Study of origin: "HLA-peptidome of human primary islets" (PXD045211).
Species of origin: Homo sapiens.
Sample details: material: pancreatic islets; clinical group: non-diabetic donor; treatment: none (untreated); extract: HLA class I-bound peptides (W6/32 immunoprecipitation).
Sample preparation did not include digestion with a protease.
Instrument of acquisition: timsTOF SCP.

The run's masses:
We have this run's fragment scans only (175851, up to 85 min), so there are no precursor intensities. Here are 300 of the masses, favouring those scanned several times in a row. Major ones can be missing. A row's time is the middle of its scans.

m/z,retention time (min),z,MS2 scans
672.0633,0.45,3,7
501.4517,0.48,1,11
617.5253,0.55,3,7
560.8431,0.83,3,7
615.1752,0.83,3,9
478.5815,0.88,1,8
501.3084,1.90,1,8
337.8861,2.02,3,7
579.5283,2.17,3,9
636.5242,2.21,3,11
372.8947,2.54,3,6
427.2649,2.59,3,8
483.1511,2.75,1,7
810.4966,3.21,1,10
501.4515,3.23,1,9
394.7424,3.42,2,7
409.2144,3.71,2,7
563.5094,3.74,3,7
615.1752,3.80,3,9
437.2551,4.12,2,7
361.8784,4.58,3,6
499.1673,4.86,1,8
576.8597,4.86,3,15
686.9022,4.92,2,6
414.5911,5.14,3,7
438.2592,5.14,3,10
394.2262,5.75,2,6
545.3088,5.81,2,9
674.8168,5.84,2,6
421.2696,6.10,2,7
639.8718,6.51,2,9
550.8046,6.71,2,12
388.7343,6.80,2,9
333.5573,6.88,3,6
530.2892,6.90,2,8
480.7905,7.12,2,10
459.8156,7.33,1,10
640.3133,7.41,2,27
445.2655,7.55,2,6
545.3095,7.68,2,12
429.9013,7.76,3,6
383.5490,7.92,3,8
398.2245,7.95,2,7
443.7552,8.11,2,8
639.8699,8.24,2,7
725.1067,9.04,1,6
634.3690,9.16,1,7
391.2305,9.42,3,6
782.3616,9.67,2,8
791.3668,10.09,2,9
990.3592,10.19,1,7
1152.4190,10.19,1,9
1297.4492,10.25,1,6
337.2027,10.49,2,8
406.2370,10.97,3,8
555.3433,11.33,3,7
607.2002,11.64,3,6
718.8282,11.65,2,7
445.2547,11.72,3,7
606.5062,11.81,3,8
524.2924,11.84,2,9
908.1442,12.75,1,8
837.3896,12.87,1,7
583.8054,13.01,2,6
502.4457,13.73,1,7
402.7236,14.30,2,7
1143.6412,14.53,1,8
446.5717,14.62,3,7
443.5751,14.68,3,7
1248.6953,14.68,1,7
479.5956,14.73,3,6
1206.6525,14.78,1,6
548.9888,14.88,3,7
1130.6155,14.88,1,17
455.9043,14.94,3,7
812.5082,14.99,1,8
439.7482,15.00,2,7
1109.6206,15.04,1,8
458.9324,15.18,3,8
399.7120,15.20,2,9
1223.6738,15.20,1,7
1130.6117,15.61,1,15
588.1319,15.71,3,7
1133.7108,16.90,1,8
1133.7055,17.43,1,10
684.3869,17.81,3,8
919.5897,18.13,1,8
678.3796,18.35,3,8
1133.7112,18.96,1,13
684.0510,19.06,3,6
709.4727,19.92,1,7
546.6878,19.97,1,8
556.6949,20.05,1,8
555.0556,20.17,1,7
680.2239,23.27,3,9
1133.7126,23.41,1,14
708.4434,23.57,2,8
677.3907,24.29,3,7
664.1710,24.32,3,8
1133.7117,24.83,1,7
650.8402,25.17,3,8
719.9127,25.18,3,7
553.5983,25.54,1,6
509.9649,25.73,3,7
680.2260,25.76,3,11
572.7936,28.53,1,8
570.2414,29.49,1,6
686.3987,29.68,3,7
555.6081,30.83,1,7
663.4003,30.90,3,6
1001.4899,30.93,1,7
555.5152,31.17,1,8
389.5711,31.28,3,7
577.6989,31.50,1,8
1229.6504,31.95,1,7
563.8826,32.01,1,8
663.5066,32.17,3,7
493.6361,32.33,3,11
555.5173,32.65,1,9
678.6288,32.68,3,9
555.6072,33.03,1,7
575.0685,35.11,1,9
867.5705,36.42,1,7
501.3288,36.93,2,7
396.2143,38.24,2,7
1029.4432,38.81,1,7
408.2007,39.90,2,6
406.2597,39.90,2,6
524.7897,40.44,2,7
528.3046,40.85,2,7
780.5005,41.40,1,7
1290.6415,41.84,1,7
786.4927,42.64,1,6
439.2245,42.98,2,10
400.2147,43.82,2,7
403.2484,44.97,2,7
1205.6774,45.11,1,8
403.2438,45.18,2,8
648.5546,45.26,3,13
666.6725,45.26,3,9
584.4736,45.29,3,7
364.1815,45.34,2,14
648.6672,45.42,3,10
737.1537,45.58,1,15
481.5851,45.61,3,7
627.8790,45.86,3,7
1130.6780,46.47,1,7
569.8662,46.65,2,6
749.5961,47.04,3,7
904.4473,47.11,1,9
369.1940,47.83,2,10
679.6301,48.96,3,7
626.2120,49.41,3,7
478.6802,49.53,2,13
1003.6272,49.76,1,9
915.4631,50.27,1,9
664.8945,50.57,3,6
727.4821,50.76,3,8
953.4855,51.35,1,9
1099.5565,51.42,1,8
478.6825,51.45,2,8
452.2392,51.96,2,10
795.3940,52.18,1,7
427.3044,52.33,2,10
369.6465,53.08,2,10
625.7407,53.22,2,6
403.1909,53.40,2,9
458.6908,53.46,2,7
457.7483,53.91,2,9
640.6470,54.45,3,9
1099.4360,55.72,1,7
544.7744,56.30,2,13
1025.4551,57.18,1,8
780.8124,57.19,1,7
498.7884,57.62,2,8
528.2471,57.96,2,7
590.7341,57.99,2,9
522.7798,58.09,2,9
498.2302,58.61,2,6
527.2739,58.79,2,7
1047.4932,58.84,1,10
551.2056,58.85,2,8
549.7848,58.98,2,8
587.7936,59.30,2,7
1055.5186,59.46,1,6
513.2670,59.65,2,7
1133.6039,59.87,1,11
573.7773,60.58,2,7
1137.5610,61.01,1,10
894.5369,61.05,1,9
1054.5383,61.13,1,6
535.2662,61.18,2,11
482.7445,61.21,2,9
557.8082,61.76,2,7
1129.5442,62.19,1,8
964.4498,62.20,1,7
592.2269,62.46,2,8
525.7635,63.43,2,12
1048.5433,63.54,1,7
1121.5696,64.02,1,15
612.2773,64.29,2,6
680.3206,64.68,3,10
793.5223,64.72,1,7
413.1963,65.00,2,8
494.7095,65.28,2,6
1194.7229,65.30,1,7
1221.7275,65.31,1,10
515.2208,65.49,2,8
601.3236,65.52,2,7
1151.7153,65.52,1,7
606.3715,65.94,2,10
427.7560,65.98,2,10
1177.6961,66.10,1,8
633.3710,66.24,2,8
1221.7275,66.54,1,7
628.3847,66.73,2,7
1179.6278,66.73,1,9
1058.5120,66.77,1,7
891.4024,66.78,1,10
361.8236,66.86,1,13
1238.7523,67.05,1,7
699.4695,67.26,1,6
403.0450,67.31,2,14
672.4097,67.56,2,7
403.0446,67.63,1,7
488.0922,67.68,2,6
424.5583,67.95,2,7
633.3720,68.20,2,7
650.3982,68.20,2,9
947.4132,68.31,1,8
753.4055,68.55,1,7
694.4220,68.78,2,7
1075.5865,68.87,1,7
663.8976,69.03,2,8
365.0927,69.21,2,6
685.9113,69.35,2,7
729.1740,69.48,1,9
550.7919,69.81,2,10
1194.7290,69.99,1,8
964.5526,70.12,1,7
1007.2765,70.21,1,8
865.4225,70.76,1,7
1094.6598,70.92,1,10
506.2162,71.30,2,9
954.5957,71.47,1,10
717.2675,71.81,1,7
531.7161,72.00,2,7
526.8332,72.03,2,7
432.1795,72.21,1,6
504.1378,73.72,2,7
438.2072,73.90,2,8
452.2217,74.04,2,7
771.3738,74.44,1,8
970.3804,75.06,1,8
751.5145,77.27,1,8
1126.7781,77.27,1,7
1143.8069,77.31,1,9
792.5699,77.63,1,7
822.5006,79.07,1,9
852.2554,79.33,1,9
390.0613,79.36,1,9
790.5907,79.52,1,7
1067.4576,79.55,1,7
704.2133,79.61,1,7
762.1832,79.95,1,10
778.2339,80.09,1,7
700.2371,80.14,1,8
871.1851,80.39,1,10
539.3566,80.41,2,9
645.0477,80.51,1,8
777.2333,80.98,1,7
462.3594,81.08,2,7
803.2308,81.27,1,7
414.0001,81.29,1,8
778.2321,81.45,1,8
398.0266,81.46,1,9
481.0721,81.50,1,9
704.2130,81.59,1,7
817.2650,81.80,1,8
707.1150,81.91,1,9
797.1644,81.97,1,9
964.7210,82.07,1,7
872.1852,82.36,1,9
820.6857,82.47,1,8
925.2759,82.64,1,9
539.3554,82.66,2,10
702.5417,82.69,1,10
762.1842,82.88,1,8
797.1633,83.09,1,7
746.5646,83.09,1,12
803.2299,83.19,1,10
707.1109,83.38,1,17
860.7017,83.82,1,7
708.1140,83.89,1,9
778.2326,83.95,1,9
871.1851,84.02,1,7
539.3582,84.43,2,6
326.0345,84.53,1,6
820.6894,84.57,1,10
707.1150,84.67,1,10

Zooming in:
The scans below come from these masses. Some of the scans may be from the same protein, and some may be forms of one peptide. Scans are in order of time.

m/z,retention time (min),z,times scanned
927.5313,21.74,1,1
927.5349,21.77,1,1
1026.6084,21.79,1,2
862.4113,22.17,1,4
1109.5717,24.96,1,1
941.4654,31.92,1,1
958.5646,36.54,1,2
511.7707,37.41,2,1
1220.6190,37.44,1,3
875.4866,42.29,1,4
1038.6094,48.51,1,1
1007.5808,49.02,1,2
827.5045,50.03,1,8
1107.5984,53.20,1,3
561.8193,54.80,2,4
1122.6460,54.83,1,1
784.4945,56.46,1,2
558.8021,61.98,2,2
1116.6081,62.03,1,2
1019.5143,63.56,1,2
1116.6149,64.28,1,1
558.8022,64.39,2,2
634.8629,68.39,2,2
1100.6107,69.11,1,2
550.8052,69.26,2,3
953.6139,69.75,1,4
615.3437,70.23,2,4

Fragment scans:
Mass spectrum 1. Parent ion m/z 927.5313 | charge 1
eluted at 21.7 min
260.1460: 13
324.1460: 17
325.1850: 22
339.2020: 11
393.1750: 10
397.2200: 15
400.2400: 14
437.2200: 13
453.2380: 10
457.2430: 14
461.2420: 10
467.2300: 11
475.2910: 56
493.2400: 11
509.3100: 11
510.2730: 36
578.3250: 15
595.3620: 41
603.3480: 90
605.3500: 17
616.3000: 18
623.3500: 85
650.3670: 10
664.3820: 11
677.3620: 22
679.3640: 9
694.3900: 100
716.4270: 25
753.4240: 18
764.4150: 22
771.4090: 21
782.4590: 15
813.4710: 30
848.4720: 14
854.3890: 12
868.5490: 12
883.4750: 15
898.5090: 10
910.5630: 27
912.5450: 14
Best candidate: NPIQGLASK
Certainty: 0.99
Protein: Cytochrome c oxidase subunit 4 isoform 1, mitochondrial (COX4I1, P13073)
Assigned peaks: b7 (694.3900), y6 (603.3480), b6 (623.3500), y5 (475.2910), a6 (595.3620), b5 (510.2730), y8 (813.4710), y7 (716.4270), b3 (325.1850), b7-NH3 (677.3620), b8-NH3 (764.4150), b6-H2O (605.3500), b5-NH3 (493.2400), int. PIQ (339.2020), int. PIQGL (509.3100), b4 (453.2380)

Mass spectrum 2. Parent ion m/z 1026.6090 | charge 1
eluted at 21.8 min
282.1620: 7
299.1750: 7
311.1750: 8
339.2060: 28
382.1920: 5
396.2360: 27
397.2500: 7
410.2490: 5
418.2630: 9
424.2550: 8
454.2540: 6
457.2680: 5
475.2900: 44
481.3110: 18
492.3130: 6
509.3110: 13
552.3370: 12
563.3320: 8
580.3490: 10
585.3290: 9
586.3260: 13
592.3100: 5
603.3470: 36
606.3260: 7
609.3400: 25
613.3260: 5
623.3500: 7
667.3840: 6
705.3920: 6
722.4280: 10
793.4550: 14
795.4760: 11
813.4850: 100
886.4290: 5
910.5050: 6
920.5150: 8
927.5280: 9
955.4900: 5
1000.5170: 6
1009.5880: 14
Relative to scan 1, this peptide measures about 99.08 Da heavier. Recurring here: that scan's y5, y6 and y8. Shifted by that mass: scan 1's b3 to 424.2550 (b4 here), b5 to 609.3400 (b6 here), b6 to 722.4280 (b7 here), b7 to 793.4550 (b8 here).
Best candidate: VNPIQGLASK
Certainty: 0.99
Protein: Cytochrome c oxidase subunit 4 isoform 1, mitochondrial (COX4I1, P13073)
Assigned peaks: y8 (813.4850), y5 (475.2900), y6 (603.3470), int. PIQ (339.2060), b6 (609.3400), b8 (793.4550), precursor-NH3 (1009.5880), y6-NH3 (586.3260), int. PIQGL (509.3110), y8-H2O (795.4760), b7 (722.4280), int. PIQGLA (580.3490), y9 (927.5280), y6-H2O (585.3290), y4 (418.2630), b4 (424.2550), b3 (311.1750), int. IQG (299.1750), b7-NH3 (705.3920), y9-NH3 (910.5050), b6-NH3 (592.3100), y5-H2O (457.2680)

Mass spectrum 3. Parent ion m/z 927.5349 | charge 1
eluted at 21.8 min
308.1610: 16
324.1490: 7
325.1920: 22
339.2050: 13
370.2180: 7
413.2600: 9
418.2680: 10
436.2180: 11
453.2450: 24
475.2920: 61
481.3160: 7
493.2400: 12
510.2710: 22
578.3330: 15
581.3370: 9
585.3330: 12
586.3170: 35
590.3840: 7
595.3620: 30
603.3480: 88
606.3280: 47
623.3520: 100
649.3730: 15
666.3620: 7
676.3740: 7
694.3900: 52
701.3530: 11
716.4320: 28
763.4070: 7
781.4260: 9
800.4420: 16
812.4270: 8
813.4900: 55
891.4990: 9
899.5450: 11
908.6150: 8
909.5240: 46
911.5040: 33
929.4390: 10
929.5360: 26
The same precursor as scan 1 and at about the same time. Recurring here: that scan's b4, b5, b6, b7, y5, y6, y7 and y8.
Best candidate: NPIQGLASK
Certainty: 0.99
Protein: Cytochrome c oxidase subunit 4 isoform 1, mitochondrial (COX4I1, P13073)
Assigned peaks: b6 (623.3520), y6 (603.3480), y5 (475.2920), y8 (813.4900), b7 (694.3900), b6-NH3 (606.3280), precursor-H2O (909.5240), y6-NH3 (586.3170), a6 (595.3620), y7 (716.4320), b4 (453.2450), b5 (510.2710), b3 (325.1920), int. PIQ (339.2050), y6-H2O (585.3330), b5-NH3 (493.2400), b4-NH3 (436.2180), y4 (418.2680), b8 (781.4260), b8-H2O (763.4070), b7-H2O (676.3740)

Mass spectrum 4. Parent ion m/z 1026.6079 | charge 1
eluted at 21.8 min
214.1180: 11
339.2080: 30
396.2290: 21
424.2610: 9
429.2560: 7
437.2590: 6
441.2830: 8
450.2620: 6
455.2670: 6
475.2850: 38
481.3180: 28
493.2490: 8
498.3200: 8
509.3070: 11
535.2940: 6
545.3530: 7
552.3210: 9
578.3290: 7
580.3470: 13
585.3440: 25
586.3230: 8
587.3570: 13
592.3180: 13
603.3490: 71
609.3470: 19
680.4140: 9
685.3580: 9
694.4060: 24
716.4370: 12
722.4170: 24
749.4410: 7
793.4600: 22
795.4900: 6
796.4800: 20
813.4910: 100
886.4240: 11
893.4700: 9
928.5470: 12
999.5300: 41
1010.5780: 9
The same precursor as scan 2 and at about the same time. Recurring here: that scan's b4, b6, b7, b8, y5, y6 and y8.
Best candidate: VNPIQGLASK
Certainty: 0.99
Protein: Cytochrome c oxidase subunit 4 isoform 1, mitochondrial (COX4I1, P13073)
Assigned peaks: y8 (813.4910), y6 (603.3490), y5 (475.2850), int. PIQ (339.2080), y6-H2O (585.3440), b7 (722.4170), b8 (793.4600), int. PIQG (396.2290), y8-NH3 (796.4800), b6 (609.3470), int. PIQGLA (580.3470), b6-NH3 (592.3180), y7 (716.4370), b2 (214.1180), int. PIQGL (509.3070), b5 (552.3210), b4 (424.2610), y6-NH3 (586.3230), y8-H2O (795.4900), b5-NH3 (535.2940)

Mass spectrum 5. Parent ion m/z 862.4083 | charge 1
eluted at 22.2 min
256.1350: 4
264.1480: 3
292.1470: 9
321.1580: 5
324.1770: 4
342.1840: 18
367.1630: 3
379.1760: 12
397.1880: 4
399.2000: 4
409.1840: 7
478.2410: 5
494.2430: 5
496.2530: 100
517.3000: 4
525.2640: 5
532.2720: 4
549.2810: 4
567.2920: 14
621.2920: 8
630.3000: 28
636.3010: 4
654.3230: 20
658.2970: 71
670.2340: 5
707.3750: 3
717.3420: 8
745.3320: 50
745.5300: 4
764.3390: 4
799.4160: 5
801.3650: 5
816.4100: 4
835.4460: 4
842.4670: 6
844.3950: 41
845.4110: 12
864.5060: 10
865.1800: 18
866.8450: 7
Best candidate: [Gln->pyro-Glu]-QPSAPGHSV
Certainty: 0.99
Protein: Myocardin-related transcription factor B (MRTFB, Q9ULH7)
Assigned peaks: y5 (496.2530), b7 (658.2970), b8 (745.3320), precursor-H2O (844.3950), a7 (630.3000), y7 (654.3230), y6 (567.2920), int. PGHS (379.1760), precursor-H2O+i (845.4110), int. PGH (292.1470), a8 (717.3420), y5-H2O (478.2410), y4 (399.2000), int. PSA (256.1350), y6-H2O (549.2810), b4 (367.1630)

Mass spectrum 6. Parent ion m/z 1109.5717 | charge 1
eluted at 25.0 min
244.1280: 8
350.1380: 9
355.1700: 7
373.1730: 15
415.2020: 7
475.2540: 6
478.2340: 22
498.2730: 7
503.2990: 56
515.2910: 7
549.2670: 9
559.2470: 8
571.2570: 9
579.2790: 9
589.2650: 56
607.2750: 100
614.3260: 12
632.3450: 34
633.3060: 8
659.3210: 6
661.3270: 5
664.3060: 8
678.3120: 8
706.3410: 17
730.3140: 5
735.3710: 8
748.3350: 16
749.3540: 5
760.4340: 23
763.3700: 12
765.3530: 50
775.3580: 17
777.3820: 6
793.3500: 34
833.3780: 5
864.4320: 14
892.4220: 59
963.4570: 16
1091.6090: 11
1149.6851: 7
Best candidate: SFDKEWVAK
Certainty: 0.99
Protein: Cytochrome c oxidase subunit 4 isoform 1, mitochondrial (COX4I1, P13073)
Assigned peaks: b5 (607.2750), b7 (892.4220), b5-H2O (589.2650), y4 (503.2990), a6 (765.3530), b6 (793.3500), y5 (632.3450), y6 (760.4340), b4 (478.2340), b6-H2O (775.3580), b8 (963.4570), int. DKE (373.1730), a7 (864.4320), y5-H2O (614.3260), b3 (350.1380), a5 (579.2790), int. DKEW (559.2470), int. DK (244.1280), int. EWV (415.2020)

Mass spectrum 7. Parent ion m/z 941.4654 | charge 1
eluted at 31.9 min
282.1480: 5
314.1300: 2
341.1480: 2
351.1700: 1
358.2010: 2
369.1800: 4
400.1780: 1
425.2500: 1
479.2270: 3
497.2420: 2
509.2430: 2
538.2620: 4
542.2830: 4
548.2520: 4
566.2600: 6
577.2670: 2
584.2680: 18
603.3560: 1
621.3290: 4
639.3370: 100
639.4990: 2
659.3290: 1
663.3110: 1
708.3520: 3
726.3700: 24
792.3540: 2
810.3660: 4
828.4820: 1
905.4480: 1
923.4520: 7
Best candidate: SQSPPSPEL
Certainty: 0.99
Protein: Heat shock protein 105 kDa (HSPH1, Q92598)
Assigned peaks: y6 (639.3370), y7 (726.3700), b6 (584.2680), precursor-H2O (923.4520), b6-H2O (566.2600), int. SPP (282.1480), y6-H2O (621.3290), int. SPPS (369.1800), y5 (542.2830), b8 (810.3660), y7-H2O (708.3520), b5-H2O (479.2270), y3 (358.2010), b8-H2O (792.3540), b5 (497.2420), b4 (400.1780), b7-H2O (663.3110)

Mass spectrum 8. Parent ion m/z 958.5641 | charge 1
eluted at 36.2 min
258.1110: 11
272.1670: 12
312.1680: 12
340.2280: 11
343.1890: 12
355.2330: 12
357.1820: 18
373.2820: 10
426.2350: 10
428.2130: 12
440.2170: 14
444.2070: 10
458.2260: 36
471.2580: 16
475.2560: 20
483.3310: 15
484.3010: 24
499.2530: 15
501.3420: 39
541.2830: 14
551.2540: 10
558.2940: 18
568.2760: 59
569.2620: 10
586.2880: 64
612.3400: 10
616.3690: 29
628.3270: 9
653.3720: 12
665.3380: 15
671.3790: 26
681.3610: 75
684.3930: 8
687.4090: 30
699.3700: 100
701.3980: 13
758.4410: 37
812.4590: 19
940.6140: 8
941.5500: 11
Best candidate: SLAADQLLK
Certainty: 0.99
Protein: Serine/arginine-rich splicing factor 11 (SRSF11, Q05519)
Assigned peaks: b7 (699.3700), b7-H2O (681.3610), b6 (586.2880), b6-H2O (568.2760), y4 (501.3420), y7 (758.4410), b5 (458.2260), y6 (687.4090), y5 (616.3690), a7 (671.3790), b8 (812.4590), int. DQL (357.1820), a6 (558.2940), y4-H2O (483.3310), b5-H2O (440.2170), b3 (272.1670), int. ADQL (428.2130), int. QLL (355.2330), int. AAD (258.1110), precursor-NH3 (941.5500), y3 (373.2820), b6-NH3 (569.2620)

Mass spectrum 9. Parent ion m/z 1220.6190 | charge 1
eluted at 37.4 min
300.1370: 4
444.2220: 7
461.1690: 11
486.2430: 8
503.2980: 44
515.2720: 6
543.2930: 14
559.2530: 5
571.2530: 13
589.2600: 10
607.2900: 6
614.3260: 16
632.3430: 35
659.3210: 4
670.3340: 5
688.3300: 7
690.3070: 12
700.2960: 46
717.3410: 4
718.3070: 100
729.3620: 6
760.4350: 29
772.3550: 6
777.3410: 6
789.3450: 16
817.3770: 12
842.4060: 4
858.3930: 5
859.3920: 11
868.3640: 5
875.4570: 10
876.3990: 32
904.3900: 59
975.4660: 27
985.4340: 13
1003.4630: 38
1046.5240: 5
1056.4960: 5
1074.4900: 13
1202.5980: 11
Relative to scan 6, this peptide measures about 111.05 Da heavier. The peaks in common include scan 6's y4, y5 and y6. Shifted by that mass: that scan's b5 to 718.3070 (b6 here), b6 to 904.3900 (b7 here), b7 to 1003.4630 (b8 here), b8 to 1074.4900 (b9 here).
Best candidate: [Gln->pyro-Glu]-QSFDKEWVAK
Certainty: 0.99
Protein: Cytochrome c oxidase subunit 4 isoform 1, mitochondrial (COX4I1, P13073)
Assigned peaks: b6 (718.3070), b7 (904.3900), b6-H2O (700.2960), y4 (503.2980), b8 (1003.4630), y5 (632.3430), a7 (876.3990), y6 (760.4350), a8 (975.4660), y5-H2O (614.3260), int. KEWV (543.2930), b5-H2O (571.2530), b8-H2O (985.4340), b9 (1074.4900), a6 (690.3070), b4 (461.1690), precursor-H2O (1202.5980), b5 (589.2600), y7 (875.4570), int. EWVA (486.2430), int. KEW (444.2220), b9-H2O (1056.4960), int. DKEW (559.2530)

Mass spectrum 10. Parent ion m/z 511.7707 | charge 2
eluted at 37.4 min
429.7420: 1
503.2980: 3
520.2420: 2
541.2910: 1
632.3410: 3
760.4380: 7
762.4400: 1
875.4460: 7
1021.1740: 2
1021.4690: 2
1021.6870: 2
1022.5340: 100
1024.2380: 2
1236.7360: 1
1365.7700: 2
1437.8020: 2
Against scan 6, the neutral mass is about 87.04 Da lighter. Recurring here: scan 6's y4, y5 and y6. Moved by the same mass: scan 6's b5 to 520.2420 (b4 here).
Best candidate: FDKEWVAK
Certainty: 0.99
Protein: Cytochrome c oxidase subunit 4 isoform 1, mitochondrial (COX4I1, P13073)
Assigned peaks: precursor (1022.5340), y6 (760.4380), y5 (632.3410), y4 (503.2980), b4 (520.2420)

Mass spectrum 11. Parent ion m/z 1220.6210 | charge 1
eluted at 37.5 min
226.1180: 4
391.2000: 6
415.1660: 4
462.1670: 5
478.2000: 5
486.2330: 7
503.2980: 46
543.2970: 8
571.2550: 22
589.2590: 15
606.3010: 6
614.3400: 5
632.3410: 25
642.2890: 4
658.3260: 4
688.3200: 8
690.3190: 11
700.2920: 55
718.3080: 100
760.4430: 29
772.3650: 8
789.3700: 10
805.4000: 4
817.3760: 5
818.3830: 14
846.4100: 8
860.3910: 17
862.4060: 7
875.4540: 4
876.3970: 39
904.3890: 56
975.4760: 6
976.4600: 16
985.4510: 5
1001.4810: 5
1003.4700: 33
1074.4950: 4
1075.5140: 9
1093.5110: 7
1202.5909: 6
The same precursor as scan 9 and at about the same time. The peaks in common include scan 9's b6, b7, b8, b9, y4, y5, y6 and y7.
Best candidate: [Gln->pyro-Glu]-QSFDKEWVAK
Certainty: 0.99
Protein: Cytochrome c oxidase subunit 4 isoform 1, mitochondrial (COX4I1, P13073)
Assigned peaks: b6 (718.3080), b7 (904.3890), b6-H2O (700.2920), y4 (503.2980), a7 (876.3970), b8 (1003.4700), y6 (760.4430), y5 (632.3410), b5-H2O (571.2550), b5 (589.2590), a6 (690.3190), int. KEWV (543.2970), int. EWVA (486.2330), precursor-H2O (1202.5909), int. FDK (391.2000), y5-H2O (614.3400), b8-H2O (985.4510), y7 (875.4540), b9 (1074.4950)

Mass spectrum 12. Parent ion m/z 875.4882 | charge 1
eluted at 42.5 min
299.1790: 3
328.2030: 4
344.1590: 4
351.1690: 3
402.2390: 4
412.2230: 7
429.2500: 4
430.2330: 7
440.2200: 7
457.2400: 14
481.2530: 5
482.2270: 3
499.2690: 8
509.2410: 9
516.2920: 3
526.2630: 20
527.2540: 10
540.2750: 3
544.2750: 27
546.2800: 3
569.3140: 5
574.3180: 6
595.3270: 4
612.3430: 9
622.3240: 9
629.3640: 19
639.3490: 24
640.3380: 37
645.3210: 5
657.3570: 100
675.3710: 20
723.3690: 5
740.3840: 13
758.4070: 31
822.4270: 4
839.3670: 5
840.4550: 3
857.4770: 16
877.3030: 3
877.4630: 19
Best candidate: SLTGANITV
Certainty: 0.99
Protein: DNA-dependent metalloprotease SPRTN (SPRTN, Q9H040)
Assigned peaks: b7 (657.3570), b7-NH3 (640.3380), b8 (758.4070), b6 (544.2750), b7-H2O (639.3490), b6-H2O (526.2630), y7 (675.3710), a7 (629.3640), precursor-H2O (857.4770), b6-NH3 (527.2540), b5-H2O (412.2230), b5 (430.2330), y6 (574.3180), a5 (402.2390), int. TGAN (344.1590)

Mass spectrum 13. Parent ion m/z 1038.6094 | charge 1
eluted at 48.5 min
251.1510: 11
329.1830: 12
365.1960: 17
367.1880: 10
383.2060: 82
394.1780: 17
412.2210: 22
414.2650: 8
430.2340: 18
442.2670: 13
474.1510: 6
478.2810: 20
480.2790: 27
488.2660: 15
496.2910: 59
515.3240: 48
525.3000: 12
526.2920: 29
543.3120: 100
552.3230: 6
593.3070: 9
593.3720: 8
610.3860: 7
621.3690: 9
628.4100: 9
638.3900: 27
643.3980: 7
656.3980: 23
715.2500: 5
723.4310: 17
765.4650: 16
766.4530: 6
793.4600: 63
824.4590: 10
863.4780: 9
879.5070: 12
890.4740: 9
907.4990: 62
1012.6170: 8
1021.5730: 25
Best candidate: TLTNIIHNL
Certainty: 0.99
Protein: ORM1-like protein 1 (ORMDL1, Q9P0S3)
Assigned peaks: b5 (543.3120), y3 (383.2060), b7 (793.4600), b8 (907.4990), y4 (496.2910), a5 (515.3240), b5-NH3 (526.2920), b6-H2O (638.3900), precursor-NH3 (1021.5730), b6 (656.3980), b4-H2O (412.2210), y4-H2O (478.2810), b4 (430.2340), y3-H2O (365.1960), y6 (723.4310), a7 (765.4650), int. LTNI (442.2670), b5-H2O (525.3000), int. LTN (329.1830), a8 (879.5070), int. IH (251.1510), y7 (824.4590), b8-NH3 (890.4740), a6 (628.4100)

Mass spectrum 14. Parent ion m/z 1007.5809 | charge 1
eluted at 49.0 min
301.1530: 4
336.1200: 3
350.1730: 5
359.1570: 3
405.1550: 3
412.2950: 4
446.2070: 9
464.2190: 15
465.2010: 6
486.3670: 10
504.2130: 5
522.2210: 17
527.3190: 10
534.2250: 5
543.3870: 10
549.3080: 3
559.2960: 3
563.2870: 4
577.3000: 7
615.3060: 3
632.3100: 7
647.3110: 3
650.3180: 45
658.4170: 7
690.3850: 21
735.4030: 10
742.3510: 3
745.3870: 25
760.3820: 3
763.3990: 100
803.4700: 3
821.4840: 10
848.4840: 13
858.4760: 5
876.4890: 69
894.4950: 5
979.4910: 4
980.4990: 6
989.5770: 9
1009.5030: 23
Best candidate: SVYDGKLLI
Certainty: 0.99
Protein: Serum paraoxonase/arylesterase 2 (PON2, Q15165)
Assigned peaks: b7 (763.3990), b8 (876.4890), b6 (650.3180), b7-H2O (745.3870), b5 (522.2210), int. YDGK (464.2190), a8 (848.4840), y7 (821.4840), a7 (735.4030), y4 (486.3670), y5 (543.3870), precursor-H2O (989.5770), b6-H2O (632.3100), y6 (658.4170), b4 (465.2010), b8-H2O (858.4760), b5-H2O (504.2130), b3 (350.1730), int. GKLL (412.2950), int. DGK (301.1530), y7-H2O (803.4700), int. YDG (336.1200)

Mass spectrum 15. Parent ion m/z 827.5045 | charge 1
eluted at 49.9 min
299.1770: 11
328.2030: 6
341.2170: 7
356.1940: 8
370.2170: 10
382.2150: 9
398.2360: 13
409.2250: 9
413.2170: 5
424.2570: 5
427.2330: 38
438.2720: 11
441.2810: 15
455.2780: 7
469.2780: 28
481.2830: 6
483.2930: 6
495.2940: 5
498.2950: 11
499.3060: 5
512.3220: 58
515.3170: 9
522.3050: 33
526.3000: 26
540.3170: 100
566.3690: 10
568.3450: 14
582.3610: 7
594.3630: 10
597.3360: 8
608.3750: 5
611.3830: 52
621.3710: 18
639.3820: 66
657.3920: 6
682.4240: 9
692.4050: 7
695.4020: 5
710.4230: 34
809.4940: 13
Best candidate: GLAAGGIVAV
Certainty: 0.99
Protein: Myocardin-related transcription factor B (MRTFB, Q9ULH7)
Assigned peaks: b7 (540.3170), b8 (639.3820), a7 (512.3220), a8 (611.3830), b6 (427.2330), b9 (710.4230), b7-H2O (522.3050), b8-H2O (621.3710), precursor-H2O (809.4940), int. AGGI (299.1770), b5 (370.2170), y6 (515.3170), a9 (682.4240), b6-H2O (409.2250), int. GIVA (341.2170), b9-H2O (692.4050), y8 (657.3920)

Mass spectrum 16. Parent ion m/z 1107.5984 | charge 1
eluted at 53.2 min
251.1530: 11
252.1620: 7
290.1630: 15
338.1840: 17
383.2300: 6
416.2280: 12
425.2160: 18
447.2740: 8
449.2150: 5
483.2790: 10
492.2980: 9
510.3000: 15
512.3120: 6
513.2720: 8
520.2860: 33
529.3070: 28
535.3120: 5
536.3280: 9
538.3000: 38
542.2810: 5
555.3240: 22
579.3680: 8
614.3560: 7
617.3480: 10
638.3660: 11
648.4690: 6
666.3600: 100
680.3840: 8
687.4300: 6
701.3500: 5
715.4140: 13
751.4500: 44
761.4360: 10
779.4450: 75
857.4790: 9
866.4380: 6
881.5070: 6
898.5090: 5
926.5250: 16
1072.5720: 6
Best candidate: HLSSLQLFY
Certainty: 0.99
Protein: Sodium channel modifier 1 (SCNM1, Q9BWG6)
Assigned peaks: b6 (666.3600), b7 (779.4450), a7 (751.4500), b5 (538.3000), b5-H2O (520.2860), b4 (425.2160), b3 (338.1840), a5 (510.3000), a6 (638.3660), b2 (251.1530), b7-H2O (761.4360)

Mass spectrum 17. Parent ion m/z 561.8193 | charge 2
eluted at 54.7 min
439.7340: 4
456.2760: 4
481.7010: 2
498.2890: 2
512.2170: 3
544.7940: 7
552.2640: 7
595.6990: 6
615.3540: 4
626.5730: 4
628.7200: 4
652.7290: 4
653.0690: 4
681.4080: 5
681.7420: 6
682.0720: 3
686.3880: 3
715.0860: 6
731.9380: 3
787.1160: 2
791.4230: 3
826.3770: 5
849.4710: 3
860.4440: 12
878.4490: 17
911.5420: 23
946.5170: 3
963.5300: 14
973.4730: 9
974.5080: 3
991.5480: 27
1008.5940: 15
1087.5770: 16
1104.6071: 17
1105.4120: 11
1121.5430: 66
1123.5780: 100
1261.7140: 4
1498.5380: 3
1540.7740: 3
Best candidate: NPPKAPWSLL
Certainty: 0.99
Protein: Signal transducer and activator of transcription 2 (STAT2, P52630)
Assigned peaks: b9 (991.5480), y8 (911.5420), b8 (878.4490), y9 (1008.5940), b8-H2O (860.4440), y5 (615.3540), y8^2 (456.2760), b8^2 (439.7340), b7 (791.4230), b9-NH3 (974.5080), y6 (686.3880)

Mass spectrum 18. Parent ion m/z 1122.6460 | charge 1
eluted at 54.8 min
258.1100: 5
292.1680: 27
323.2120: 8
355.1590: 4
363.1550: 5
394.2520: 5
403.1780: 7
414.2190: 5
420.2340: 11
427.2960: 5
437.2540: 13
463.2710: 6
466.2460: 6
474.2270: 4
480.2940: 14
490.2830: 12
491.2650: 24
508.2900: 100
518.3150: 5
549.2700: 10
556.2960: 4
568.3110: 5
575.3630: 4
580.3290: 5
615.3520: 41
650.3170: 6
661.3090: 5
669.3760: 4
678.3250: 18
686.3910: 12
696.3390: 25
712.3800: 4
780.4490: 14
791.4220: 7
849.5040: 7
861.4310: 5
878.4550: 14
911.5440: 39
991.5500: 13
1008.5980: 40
The same neutral mass as scan 17, at another charge and at about the same time. Recurring here: that scan's b7, b8, b9, y5, y6, y8 and y9.
Best candidate: NPPKAPWSLL
Certainty: 0.99
Protein: Signal transducer and activator of transcription 2 (STAT2, P52630)
Assigned peaks: b5 (508.2900), y5 (615.3520), y9 (1008.5980), y8 (911.5440), b5-NH3 (491.2650), a5 (480.2940), b8 (878.4550), b9 (991.5500), b4 (437.2540), b5-H2O (490.2830), y6 (686.3910), int. PPK (323.2120), b7 (791.4220), b8-NH3 (861.4310), int. PPKA (394.2520), int. PKAPW (580.3290)

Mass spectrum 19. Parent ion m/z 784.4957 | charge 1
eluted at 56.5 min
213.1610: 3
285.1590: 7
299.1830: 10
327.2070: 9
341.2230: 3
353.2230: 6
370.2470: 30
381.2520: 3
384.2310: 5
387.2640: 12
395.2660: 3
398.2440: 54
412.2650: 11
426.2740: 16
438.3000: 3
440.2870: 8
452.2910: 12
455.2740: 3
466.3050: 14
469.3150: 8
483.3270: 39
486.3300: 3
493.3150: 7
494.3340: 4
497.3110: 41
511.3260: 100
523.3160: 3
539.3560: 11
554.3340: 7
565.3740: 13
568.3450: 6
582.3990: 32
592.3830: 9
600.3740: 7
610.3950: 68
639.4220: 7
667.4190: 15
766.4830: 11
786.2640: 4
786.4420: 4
Best candidate: ALGGVLVGV
Certainty: 0.90
Could also be: VQAVVLGV (prob. 0.05)
Different peptides fit this precursor.
Protein: Sodium/hydrogen exchanger 1 (SLC9A1, P19634)
Assigned peaks (best match): b6 (511.3260), b7 (610.3950), b5 (398.2440), a6 (483.3270), a7 (582.3990), a5 (370.2470), b8 (667.4190), y4 (387.2640), precursor-H2O (766.4830), b7-H2O (592.3830), int. LGGV (327.2070), b6-H2O (493.3150), y7 (600.3740), a8 (639.4220), y5 (486.3300), int. VL (213.1610)

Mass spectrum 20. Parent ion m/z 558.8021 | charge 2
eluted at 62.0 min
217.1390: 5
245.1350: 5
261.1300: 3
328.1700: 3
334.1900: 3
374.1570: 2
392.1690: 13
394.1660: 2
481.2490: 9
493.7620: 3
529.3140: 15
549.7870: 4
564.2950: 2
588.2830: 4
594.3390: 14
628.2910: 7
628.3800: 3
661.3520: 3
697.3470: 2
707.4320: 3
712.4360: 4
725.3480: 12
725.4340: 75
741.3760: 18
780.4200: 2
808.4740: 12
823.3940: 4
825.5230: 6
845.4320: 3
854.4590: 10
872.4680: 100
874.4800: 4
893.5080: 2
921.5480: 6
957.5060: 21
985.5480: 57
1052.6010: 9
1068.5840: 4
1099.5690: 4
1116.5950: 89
Best candidate: MLM[Oxidation]PVHFLL
Certainty: 0.99
Protein: Urocortin-3 (UCN3, Q969E3)
Assigned peaks: y7 (872.4680), precursor (1116.5950), y6 (725.4340), y8 (985.5480), y4 (529.3140), int. PVHFL (594.3390), b3 (392.1690), b6 (725.3480), y7-CH4SO (808.4740), int. PVHF (481.2490), y8-CH4SO (921.5480), a2 (217.1390), b2 (245.1350), precursor-H2O^2 (549.7870), b5 (588.2830), b3-CH4SO (328.1700), y5 (628.3800), b6-CH4SO (661.3520), int. LM[Oxidation] (261.1300), int. PVH (334.1900), a6 (697.3470), b3-H2O (374.1570)

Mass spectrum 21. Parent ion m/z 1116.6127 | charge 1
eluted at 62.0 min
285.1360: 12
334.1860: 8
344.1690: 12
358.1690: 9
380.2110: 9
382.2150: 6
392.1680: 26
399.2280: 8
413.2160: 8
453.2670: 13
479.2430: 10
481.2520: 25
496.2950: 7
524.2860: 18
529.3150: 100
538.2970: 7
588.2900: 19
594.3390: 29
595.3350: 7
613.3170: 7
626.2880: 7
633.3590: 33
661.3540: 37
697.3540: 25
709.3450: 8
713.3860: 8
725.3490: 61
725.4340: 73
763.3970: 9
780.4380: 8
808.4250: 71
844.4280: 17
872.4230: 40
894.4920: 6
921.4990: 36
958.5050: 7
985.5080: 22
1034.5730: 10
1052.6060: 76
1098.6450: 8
The same neutral mass as scan 20, in a different charge state and at about the same time. Recurring here: scan 20's b3, b5, b6, y4 and y6.
Best candidate: MLM[Oxidation]PVHFLL
Certainty: 0.80
Could also be: M[Oxidation]LMPVHFLL (prob. 0.20)
The doubt is over which residue is modified.
Protein: Urocortin-3 (UCN3, Q969E3)
Assigned peaks (best match): y4 (529.3150), precursor-CH4SO (1052.6060), y6 (725.4340), b7-CH4SO (808.4250), b6 (725.3490), b7 (872.4230), b6-CH4SO (661.3540), b8-CH4SO (921.4990), int. PVHFL (594.3390), b3 (392.1680), a6 (697.3540), int. PVHF (481.2520), b8 (985.5080), b5 (588.2900), b5-CH4SO (524.2860), a7 (844.4280), int. M[Oxidation]PV (344.1690), int. PVH (334.1860), int. PVHFL+i (595.3350)

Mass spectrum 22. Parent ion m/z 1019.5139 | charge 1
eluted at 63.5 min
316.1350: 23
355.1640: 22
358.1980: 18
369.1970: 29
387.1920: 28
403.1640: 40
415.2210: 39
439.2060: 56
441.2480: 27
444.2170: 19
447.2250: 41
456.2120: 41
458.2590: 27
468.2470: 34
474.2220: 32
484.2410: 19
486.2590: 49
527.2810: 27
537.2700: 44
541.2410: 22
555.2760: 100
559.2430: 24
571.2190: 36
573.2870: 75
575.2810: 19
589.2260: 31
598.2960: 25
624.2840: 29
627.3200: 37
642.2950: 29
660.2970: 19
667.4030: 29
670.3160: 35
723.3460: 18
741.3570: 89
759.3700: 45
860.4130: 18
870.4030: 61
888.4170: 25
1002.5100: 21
Best candidate: SLVDASWEL
Certainty: 0.99
Protein: DNA-dependent metalloprotease SPRTN (SPRTN, Q9H040)
Assigned peaks: b6-H2O (555.2760), b7-H2O (741.3570), b6 (573.2870), b8-H2O (870.4030), b5 (486.2590), b7 (759.3700), y3 (447.2250), int. SWE (403.1640), b4 (415.2210), b5-H2O (468.2470), a5 (458.2590), b8 (888.4170), int. WE (316.1350), a8 (860.4130)

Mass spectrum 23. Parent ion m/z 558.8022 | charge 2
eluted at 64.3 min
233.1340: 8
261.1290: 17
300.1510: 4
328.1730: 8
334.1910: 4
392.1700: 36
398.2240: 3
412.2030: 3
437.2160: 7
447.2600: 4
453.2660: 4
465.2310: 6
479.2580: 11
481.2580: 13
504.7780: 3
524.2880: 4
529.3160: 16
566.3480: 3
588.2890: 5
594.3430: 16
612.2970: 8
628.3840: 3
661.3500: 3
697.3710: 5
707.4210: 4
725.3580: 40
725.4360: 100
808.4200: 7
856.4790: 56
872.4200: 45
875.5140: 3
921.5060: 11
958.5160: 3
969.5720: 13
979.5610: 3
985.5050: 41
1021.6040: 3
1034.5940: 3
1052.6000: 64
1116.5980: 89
The same precursor as scan 20, but 2 min later. A modification may sit on another residue here, which would move the fragments between the two sites. Shared peaks include that scan's b3, b5, b6, y4, y5 and y6.
Best candidate: M[Oxidation]LMPVHFLL
Certainty: 0.99
Protein: Urocortin-3 (UCN3, Q969E3)
Assigned peaks: y6 (725.4360), precursor (1116.5980), y7 (856.4790), b7 (872.4200), b8 (985.5050), b6 (725.3580), b3 (392.1700), b2 (261.1290), int. PVHFL (594.3430), y4 (529.3160), int. PVHF (481.2580), y8 (969.5720), b8-CH4SO (921.5060), a2 (233.1340), b3-CH4SO (328.1730), b7-CH4SO (808.4200), int. MPVH (465.2310), b5 (588.2890), int. PVH (334.1910), b5-CH4SO (524.2880), y5 (628.3840), b6-CH4SO (661.3500), int. HFL (398.2240)

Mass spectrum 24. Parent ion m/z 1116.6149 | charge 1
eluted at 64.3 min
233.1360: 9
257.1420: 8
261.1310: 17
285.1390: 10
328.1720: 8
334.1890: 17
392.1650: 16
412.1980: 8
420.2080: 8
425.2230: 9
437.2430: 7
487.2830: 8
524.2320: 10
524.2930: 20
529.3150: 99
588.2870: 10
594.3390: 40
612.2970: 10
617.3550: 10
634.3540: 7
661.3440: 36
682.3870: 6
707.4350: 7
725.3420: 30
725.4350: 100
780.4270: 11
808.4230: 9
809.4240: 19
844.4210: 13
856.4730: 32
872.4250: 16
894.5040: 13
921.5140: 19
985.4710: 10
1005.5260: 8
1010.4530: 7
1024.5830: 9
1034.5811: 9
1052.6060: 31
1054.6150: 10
Same neutral mass as scan 23, in a different charge state and at about the same time. Recurring here: scan 23's b2, b3, b5, b6, b7, y4, y6 and y7.
Best candidate: M[Oxidation]LMPVHFLL
Certainty: 0.95
Protein: Urocortin-3 (UCN3, Q969E3)
Assigned peaks: y6 (725.4350), y4 (529.3150), int. PVHFL (594.3390), b6-CH4SO (661.3440), y7 (856.4730), precursor-CH4SO (1052.6060), b6 (725.3420), b5-CH4SO (524.2930), int. PVH (334.1890), b2 (261.1310), b3 (392.1650), b7 (872.4250), a7 (844.4210), b5 (588.2870), int. HF (285.1390), b8 (985.4710), b7-CH4SO (808.4230), b4-CH4SO (425.2230), a2 (233.1360), b3-CH4SO (328.1720), int. HF-CO (257.1420)

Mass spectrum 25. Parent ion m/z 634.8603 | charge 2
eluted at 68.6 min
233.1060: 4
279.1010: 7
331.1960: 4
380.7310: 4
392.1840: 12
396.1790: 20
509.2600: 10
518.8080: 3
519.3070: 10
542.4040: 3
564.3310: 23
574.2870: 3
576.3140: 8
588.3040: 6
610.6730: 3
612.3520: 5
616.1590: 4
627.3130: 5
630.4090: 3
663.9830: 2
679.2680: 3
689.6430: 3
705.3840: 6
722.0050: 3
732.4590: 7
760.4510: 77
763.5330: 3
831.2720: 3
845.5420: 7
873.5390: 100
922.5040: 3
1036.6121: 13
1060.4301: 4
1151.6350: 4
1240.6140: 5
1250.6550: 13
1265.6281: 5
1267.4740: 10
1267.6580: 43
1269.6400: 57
Best candidate: RLFFPVIYDV
Certainty: 0.99
Protein: CCR4-NOT transcription complex subunit 7 (CNOT7, Q9UIV1)
Assigned peaks: b7 (873.5390), b6 (760.4510), b4 (564.3310), y3 (396.1790), b8 (1036.6121), int. IYD (392.1840), y4 (509.2600), b9^2 (576.3140), a6 (732.4590), int. YD (279.1010), a7 (845.5420), y6 (705.3840), int. PVIYD (588.3040), b9 (1151.6350), b6^2 (380.7310), b5^2 (331.1960), b8^2 (518.8080)

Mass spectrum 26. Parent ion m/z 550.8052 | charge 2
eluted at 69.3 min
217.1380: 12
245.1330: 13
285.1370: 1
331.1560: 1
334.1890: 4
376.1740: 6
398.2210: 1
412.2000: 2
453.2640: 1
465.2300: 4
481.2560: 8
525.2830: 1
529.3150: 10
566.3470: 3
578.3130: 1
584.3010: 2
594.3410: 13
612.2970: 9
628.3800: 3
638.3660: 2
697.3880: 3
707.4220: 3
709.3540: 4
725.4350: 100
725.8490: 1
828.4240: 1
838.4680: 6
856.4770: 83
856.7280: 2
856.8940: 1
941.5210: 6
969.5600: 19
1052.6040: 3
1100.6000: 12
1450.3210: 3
Against scan 20, the neutral mass is about 15.99 Da lighter. Shared peaks include that scan's b2, y4, y5 and y6. Shifted by that mass: that scan's b3 to 376.1740, b6 to 709.3540, y7 to 856.4770, y8 to 969.5600.
Best candidate: MLMPVHFLL
Certainty: 0.99
Protein: Urocortin-3 (UCN3, Q969E3)
Assigned peaks: y6 (725.4350), y7 (856.4770), y8 (969.5600), int. PVHFL (594.3410), b2 (245.1330), precursor (1100.6000), a2 (217.1380), y4 (529.3150), int. PVHF (481.2560), b3 (376.1740), int. MPVH (465.2300), b6 (709.3540), int. PVH (334.1890), y5 (628.3800), int. HFL (398.2210), int. HF (285.1370)

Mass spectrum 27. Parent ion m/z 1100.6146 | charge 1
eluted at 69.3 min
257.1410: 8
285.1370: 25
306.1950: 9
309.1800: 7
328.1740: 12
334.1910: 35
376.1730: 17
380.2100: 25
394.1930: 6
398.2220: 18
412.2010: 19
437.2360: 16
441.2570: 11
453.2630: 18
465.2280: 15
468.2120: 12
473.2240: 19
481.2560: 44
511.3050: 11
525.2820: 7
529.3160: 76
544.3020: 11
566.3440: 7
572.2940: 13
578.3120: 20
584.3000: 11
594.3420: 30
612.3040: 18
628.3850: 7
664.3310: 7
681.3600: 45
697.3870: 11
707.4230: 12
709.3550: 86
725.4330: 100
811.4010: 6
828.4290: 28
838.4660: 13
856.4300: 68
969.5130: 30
Same neutral mass as scan 26, at another charge and at about the same time. The peaks in common include scan 26's b3, b6, y4, y5 and y6.
Best candidate: MLMPVHFLL
Certainty: 0.99
Protein: Urocortin-3 (UCN3, Q969E3)
Assigned peaks: y6 (725.4330), b6 (709.3550), y4 (529.3160), b7 (856.4300), a6 (681.3600), int. PVHF (481.2560), int. PVH (334.1910), int. PVHFL (594.3420), b8 (969.5130), a7 (828.4290), int. HF (285.1370), b4 (473.2240), int. HFL (398.2220), b3 (376.1730), int. MPVH (465.2280), b5 (572.2940), int. MPV (328.1740), a5 (544.3020), y4-H2O (511.3050), int. LMPV (441.2570), int. HF-CO (257.1410), y5 (628.3850)

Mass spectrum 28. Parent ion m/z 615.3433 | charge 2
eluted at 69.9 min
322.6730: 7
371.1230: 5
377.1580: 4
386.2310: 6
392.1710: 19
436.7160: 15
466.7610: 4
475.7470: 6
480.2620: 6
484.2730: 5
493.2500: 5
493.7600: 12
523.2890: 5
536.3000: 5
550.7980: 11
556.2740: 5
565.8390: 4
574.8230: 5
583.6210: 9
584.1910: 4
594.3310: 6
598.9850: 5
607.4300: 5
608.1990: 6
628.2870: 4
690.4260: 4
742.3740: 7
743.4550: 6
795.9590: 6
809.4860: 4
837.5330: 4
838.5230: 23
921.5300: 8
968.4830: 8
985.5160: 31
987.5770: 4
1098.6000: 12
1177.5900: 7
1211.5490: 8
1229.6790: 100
Compared with scan 23, this peptide measures about 113.08 Da heavier. Shared peaks include that scan's b3 and b8. Moved by the same mass: that scan's y6 to 838.5230 (y7 here).
Best candidate: M[Oxidation]LMPVHFLLL
Certainty: 0.50
Could also be: MLM[Oxidation]PVHFLLL (prob. 0.40)
The doubt is over which residue is modified.
Protein: Urocortin-3 (UCN3, Q969E3)
Assigned peaks (best match): precursor (1229.6790), b8 (985.5160), y7 (838.5230), b3 (392.1710), b7^2 (436.7160), b9 (1098.6000), b8^2 (493.2500)

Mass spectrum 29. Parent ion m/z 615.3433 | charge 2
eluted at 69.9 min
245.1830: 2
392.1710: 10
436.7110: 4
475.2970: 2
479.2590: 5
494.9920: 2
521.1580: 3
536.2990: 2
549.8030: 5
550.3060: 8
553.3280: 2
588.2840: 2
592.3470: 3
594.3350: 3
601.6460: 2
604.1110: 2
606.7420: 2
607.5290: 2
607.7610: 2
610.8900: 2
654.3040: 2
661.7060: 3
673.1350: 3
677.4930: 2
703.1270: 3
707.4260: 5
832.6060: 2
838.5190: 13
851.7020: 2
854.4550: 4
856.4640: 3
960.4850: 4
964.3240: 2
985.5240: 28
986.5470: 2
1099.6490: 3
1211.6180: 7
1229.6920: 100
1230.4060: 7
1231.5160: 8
Compared with scan 24, the neutral mass is about 113.06 Da heavier. Shared peaks include scan 24's b3 and b5. Moved by the same mass: scan 24's y6 to 838.5190 (y7 here).
Best candidate: M[Oxidation]LMPVHFLLL
Certainty: 0.90
Could also be: MLM[Oxidation]PVHFLLL (prob. 0.10)
The doubt is over which residue is modified.
Protein: Urocortin-3 (UCN3, Q969E3)
Assigned peaks (best match): precursor (1229.6920), b8 (985.5240), y7 (838.5190), b3 (392.1710), int. PVHFLL (707.4260), b9^2 (549.8030), b7^2 (436.7110), int. PVHFL (594.3350), b5 (588.2840), y2 (245.1830)

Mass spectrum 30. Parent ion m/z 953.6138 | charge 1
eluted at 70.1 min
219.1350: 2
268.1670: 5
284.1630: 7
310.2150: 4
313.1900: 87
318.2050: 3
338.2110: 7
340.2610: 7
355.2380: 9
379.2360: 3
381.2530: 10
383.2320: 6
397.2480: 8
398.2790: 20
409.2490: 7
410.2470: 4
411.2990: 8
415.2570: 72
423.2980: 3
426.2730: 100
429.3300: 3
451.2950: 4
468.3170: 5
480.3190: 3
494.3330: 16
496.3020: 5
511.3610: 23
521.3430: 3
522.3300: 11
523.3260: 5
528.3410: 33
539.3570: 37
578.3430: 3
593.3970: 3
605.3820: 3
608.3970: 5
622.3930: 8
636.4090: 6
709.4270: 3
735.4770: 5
Best candidate: AQLLLPVSI
Certainty: 0.99
Protein: Myocardin-related transcription factor B (MRTFB, Q9ULH7)
Assigned peaks: b4 (426.2730), b3 (313.1900), y4 (415.2570), b5 (539.3570), y5 (528.3410), a5 (511.3610), a4 (398.2790), b5-NH3 (522.3300), int. QLL (355.2380), y4-H2O (397.2480), b4-NH3 (409.2490), int. PVS (284.1630), int. LLL (340.2610), b6 (636.4090), b5-NH3+i (523.3260), int. QLLL (468.3170), b7 (735.4770), int. LPV (310.2150), b4-NH3+i (410.2470), int. LLPV (423.2980), y3 (318.2050), b5-H2O (521.3430), y2 (219.1350)

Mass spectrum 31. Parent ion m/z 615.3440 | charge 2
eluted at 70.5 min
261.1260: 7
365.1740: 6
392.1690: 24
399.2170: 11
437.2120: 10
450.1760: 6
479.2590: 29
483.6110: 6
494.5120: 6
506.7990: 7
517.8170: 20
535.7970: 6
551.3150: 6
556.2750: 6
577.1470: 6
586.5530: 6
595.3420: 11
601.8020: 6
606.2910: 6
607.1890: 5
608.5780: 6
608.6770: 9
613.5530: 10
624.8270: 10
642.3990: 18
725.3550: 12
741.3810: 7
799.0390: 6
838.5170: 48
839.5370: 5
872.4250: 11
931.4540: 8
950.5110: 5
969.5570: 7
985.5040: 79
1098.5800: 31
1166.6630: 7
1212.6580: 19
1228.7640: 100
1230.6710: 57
The same precursor as scan 29. Shared peaks include scan 29's b3, b8 and y7.
Best candidate: M[Oxidation]LMPVHFLLL
Certainty: 0.98
Protein: Urocortin-3 (UCN3, Q969E3)
Assigned peaks: b8 (985.5040), y7 (838.5170), b9 (1098.5800), b3 (392.1690), y5 (642.3990), b6 (725.3550), b7 (872.4250), b2 (261.1260), y8 (969.5570)

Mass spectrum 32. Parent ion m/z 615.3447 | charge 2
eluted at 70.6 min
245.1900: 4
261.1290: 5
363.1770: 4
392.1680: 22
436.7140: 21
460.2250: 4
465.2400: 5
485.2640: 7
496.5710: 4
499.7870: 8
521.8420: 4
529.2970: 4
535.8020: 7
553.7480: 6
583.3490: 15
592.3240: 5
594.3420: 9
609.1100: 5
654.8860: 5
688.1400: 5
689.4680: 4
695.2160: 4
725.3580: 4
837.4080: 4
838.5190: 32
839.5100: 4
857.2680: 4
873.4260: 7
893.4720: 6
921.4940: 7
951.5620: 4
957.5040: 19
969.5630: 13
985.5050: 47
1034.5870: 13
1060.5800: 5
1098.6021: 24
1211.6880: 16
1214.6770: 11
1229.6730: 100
Same precursor as scan 31 and at about the same time. Shared peaks include scan 31's b2, b3, b6, b8, b9, y7 and y8.
Best candidate: M[Oxidation]LMPVHFLLL
Certainty: 0.99
Protein: Urocortin-3 (UCN3, Q969E3)
Assigned peaks: precursor (1229.6730), b8 (985.5050), y7 (838.5190), b9 (1098.6021), b3 (392.1680), b7^2 (436.7140), a8 (957.5040), precursor-CH4SO^2 (583.3490), b9-CH4SO (1034.5870), y8 (969.5630), int. PVHFL (594.3420), b8-CH4SO (921.4940), b2 (261.1290), b6^2 (363.1770), b6 (725.3580), y7+i (839.5100), y2 (245.1900)

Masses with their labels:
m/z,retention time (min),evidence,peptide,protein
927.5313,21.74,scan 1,NPIQGLASK,COX4I1
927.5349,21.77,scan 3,NPIQGLASK,COX4I1
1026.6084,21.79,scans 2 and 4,VNPIQGLASK,COX4I1
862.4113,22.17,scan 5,[Gln->pyro-Glu]-QPSAPGHSV,MRTFB
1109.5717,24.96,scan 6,SFDKEWVAK,COX4I1
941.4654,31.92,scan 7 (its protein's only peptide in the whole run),SQSPPSPEL,HSPH1 (rests on one peptide)
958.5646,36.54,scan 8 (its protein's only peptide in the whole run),SLAADQLLK,SRSF11 (rests on one peptide)
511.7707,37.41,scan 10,FDKEWVAK,COX4I1
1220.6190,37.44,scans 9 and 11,[Gln->pyro-Glu]-QSFDKEWVAK,COX4I1
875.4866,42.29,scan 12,SLTGANITV,SPRTN
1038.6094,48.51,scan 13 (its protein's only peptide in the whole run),TLTNIIHNL,ORMDL1 (rests on one peptide)
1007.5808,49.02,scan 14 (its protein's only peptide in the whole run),SVYDGKLLI,PON2 (rests on one peptide)
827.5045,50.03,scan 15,GLAAGGIVAV,MRTFB
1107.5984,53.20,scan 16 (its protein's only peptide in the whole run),HLSSLQLFY,SCNM1 (rests on one peptide)
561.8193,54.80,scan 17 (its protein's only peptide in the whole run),NPPKAPWSLL,STAT2 (rests on one peptide)
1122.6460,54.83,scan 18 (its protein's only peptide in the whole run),NPPKAPWSLL,STAT2 (rests on one peptide)
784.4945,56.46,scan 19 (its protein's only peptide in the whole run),ALGGVLVGV,SLC9A1 (rests on one peptide)
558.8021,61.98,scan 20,MLM[Oxidation]PVHFLL,UCN3
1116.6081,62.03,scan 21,MLM[Oxidation]PVHFLL (site uncertain),UCN3
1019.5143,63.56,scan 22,SLVDASWEL,SPRTN
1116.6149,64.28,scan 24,M[Oxidation]LMPVHFLL,UCN3
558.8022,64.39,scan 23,M[Oxidation]LMPVHFLL,UCN3
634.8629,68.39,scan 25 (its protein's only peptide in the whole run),RLFFPVIYDV,CNOT7 (rests on one peptide)
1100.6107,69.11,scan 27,MLMPVHFLL,UCN3
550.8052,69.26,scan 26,MLMPVHFLL,UCN3
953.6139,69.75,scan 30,AQLLLPVSI,MRTFB
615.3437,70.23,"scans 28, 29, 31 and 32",M[Oxidation]LMPVHFLLL,UCN3

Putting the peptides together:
- Scans 1, 2, 3, 4, 6, 9, 10 and 11: 5 peptides of Cytochrome c oxidase subunit 4 isoform 1, mitochondrial (COX4I1, P13073). These scans cover residues 131-140 and 150-159 of its 169 residues.
- Scans 5, 15 and 30: 3 peptides of Myocardin-related transcription factor B (MRTFB, Q9ULH7). These scans cover residues 429-438, 606-614 and 712-720 of its 1088 residues.
- Scans 12 and 22: 2 peptides of DNA-dependent metalloprotease SPRTN (SPRTN, Q9H040). These scans cover residues 30-38 and 143-151 of its 489 residues.
- Scans 20, 21, 23, 24, 26, 27, 28, 29, 31 and 32: 2 peptides of Urocortin-3 (UCN3, Q969E3). These scans cover residues 1-10 of its 161 residues.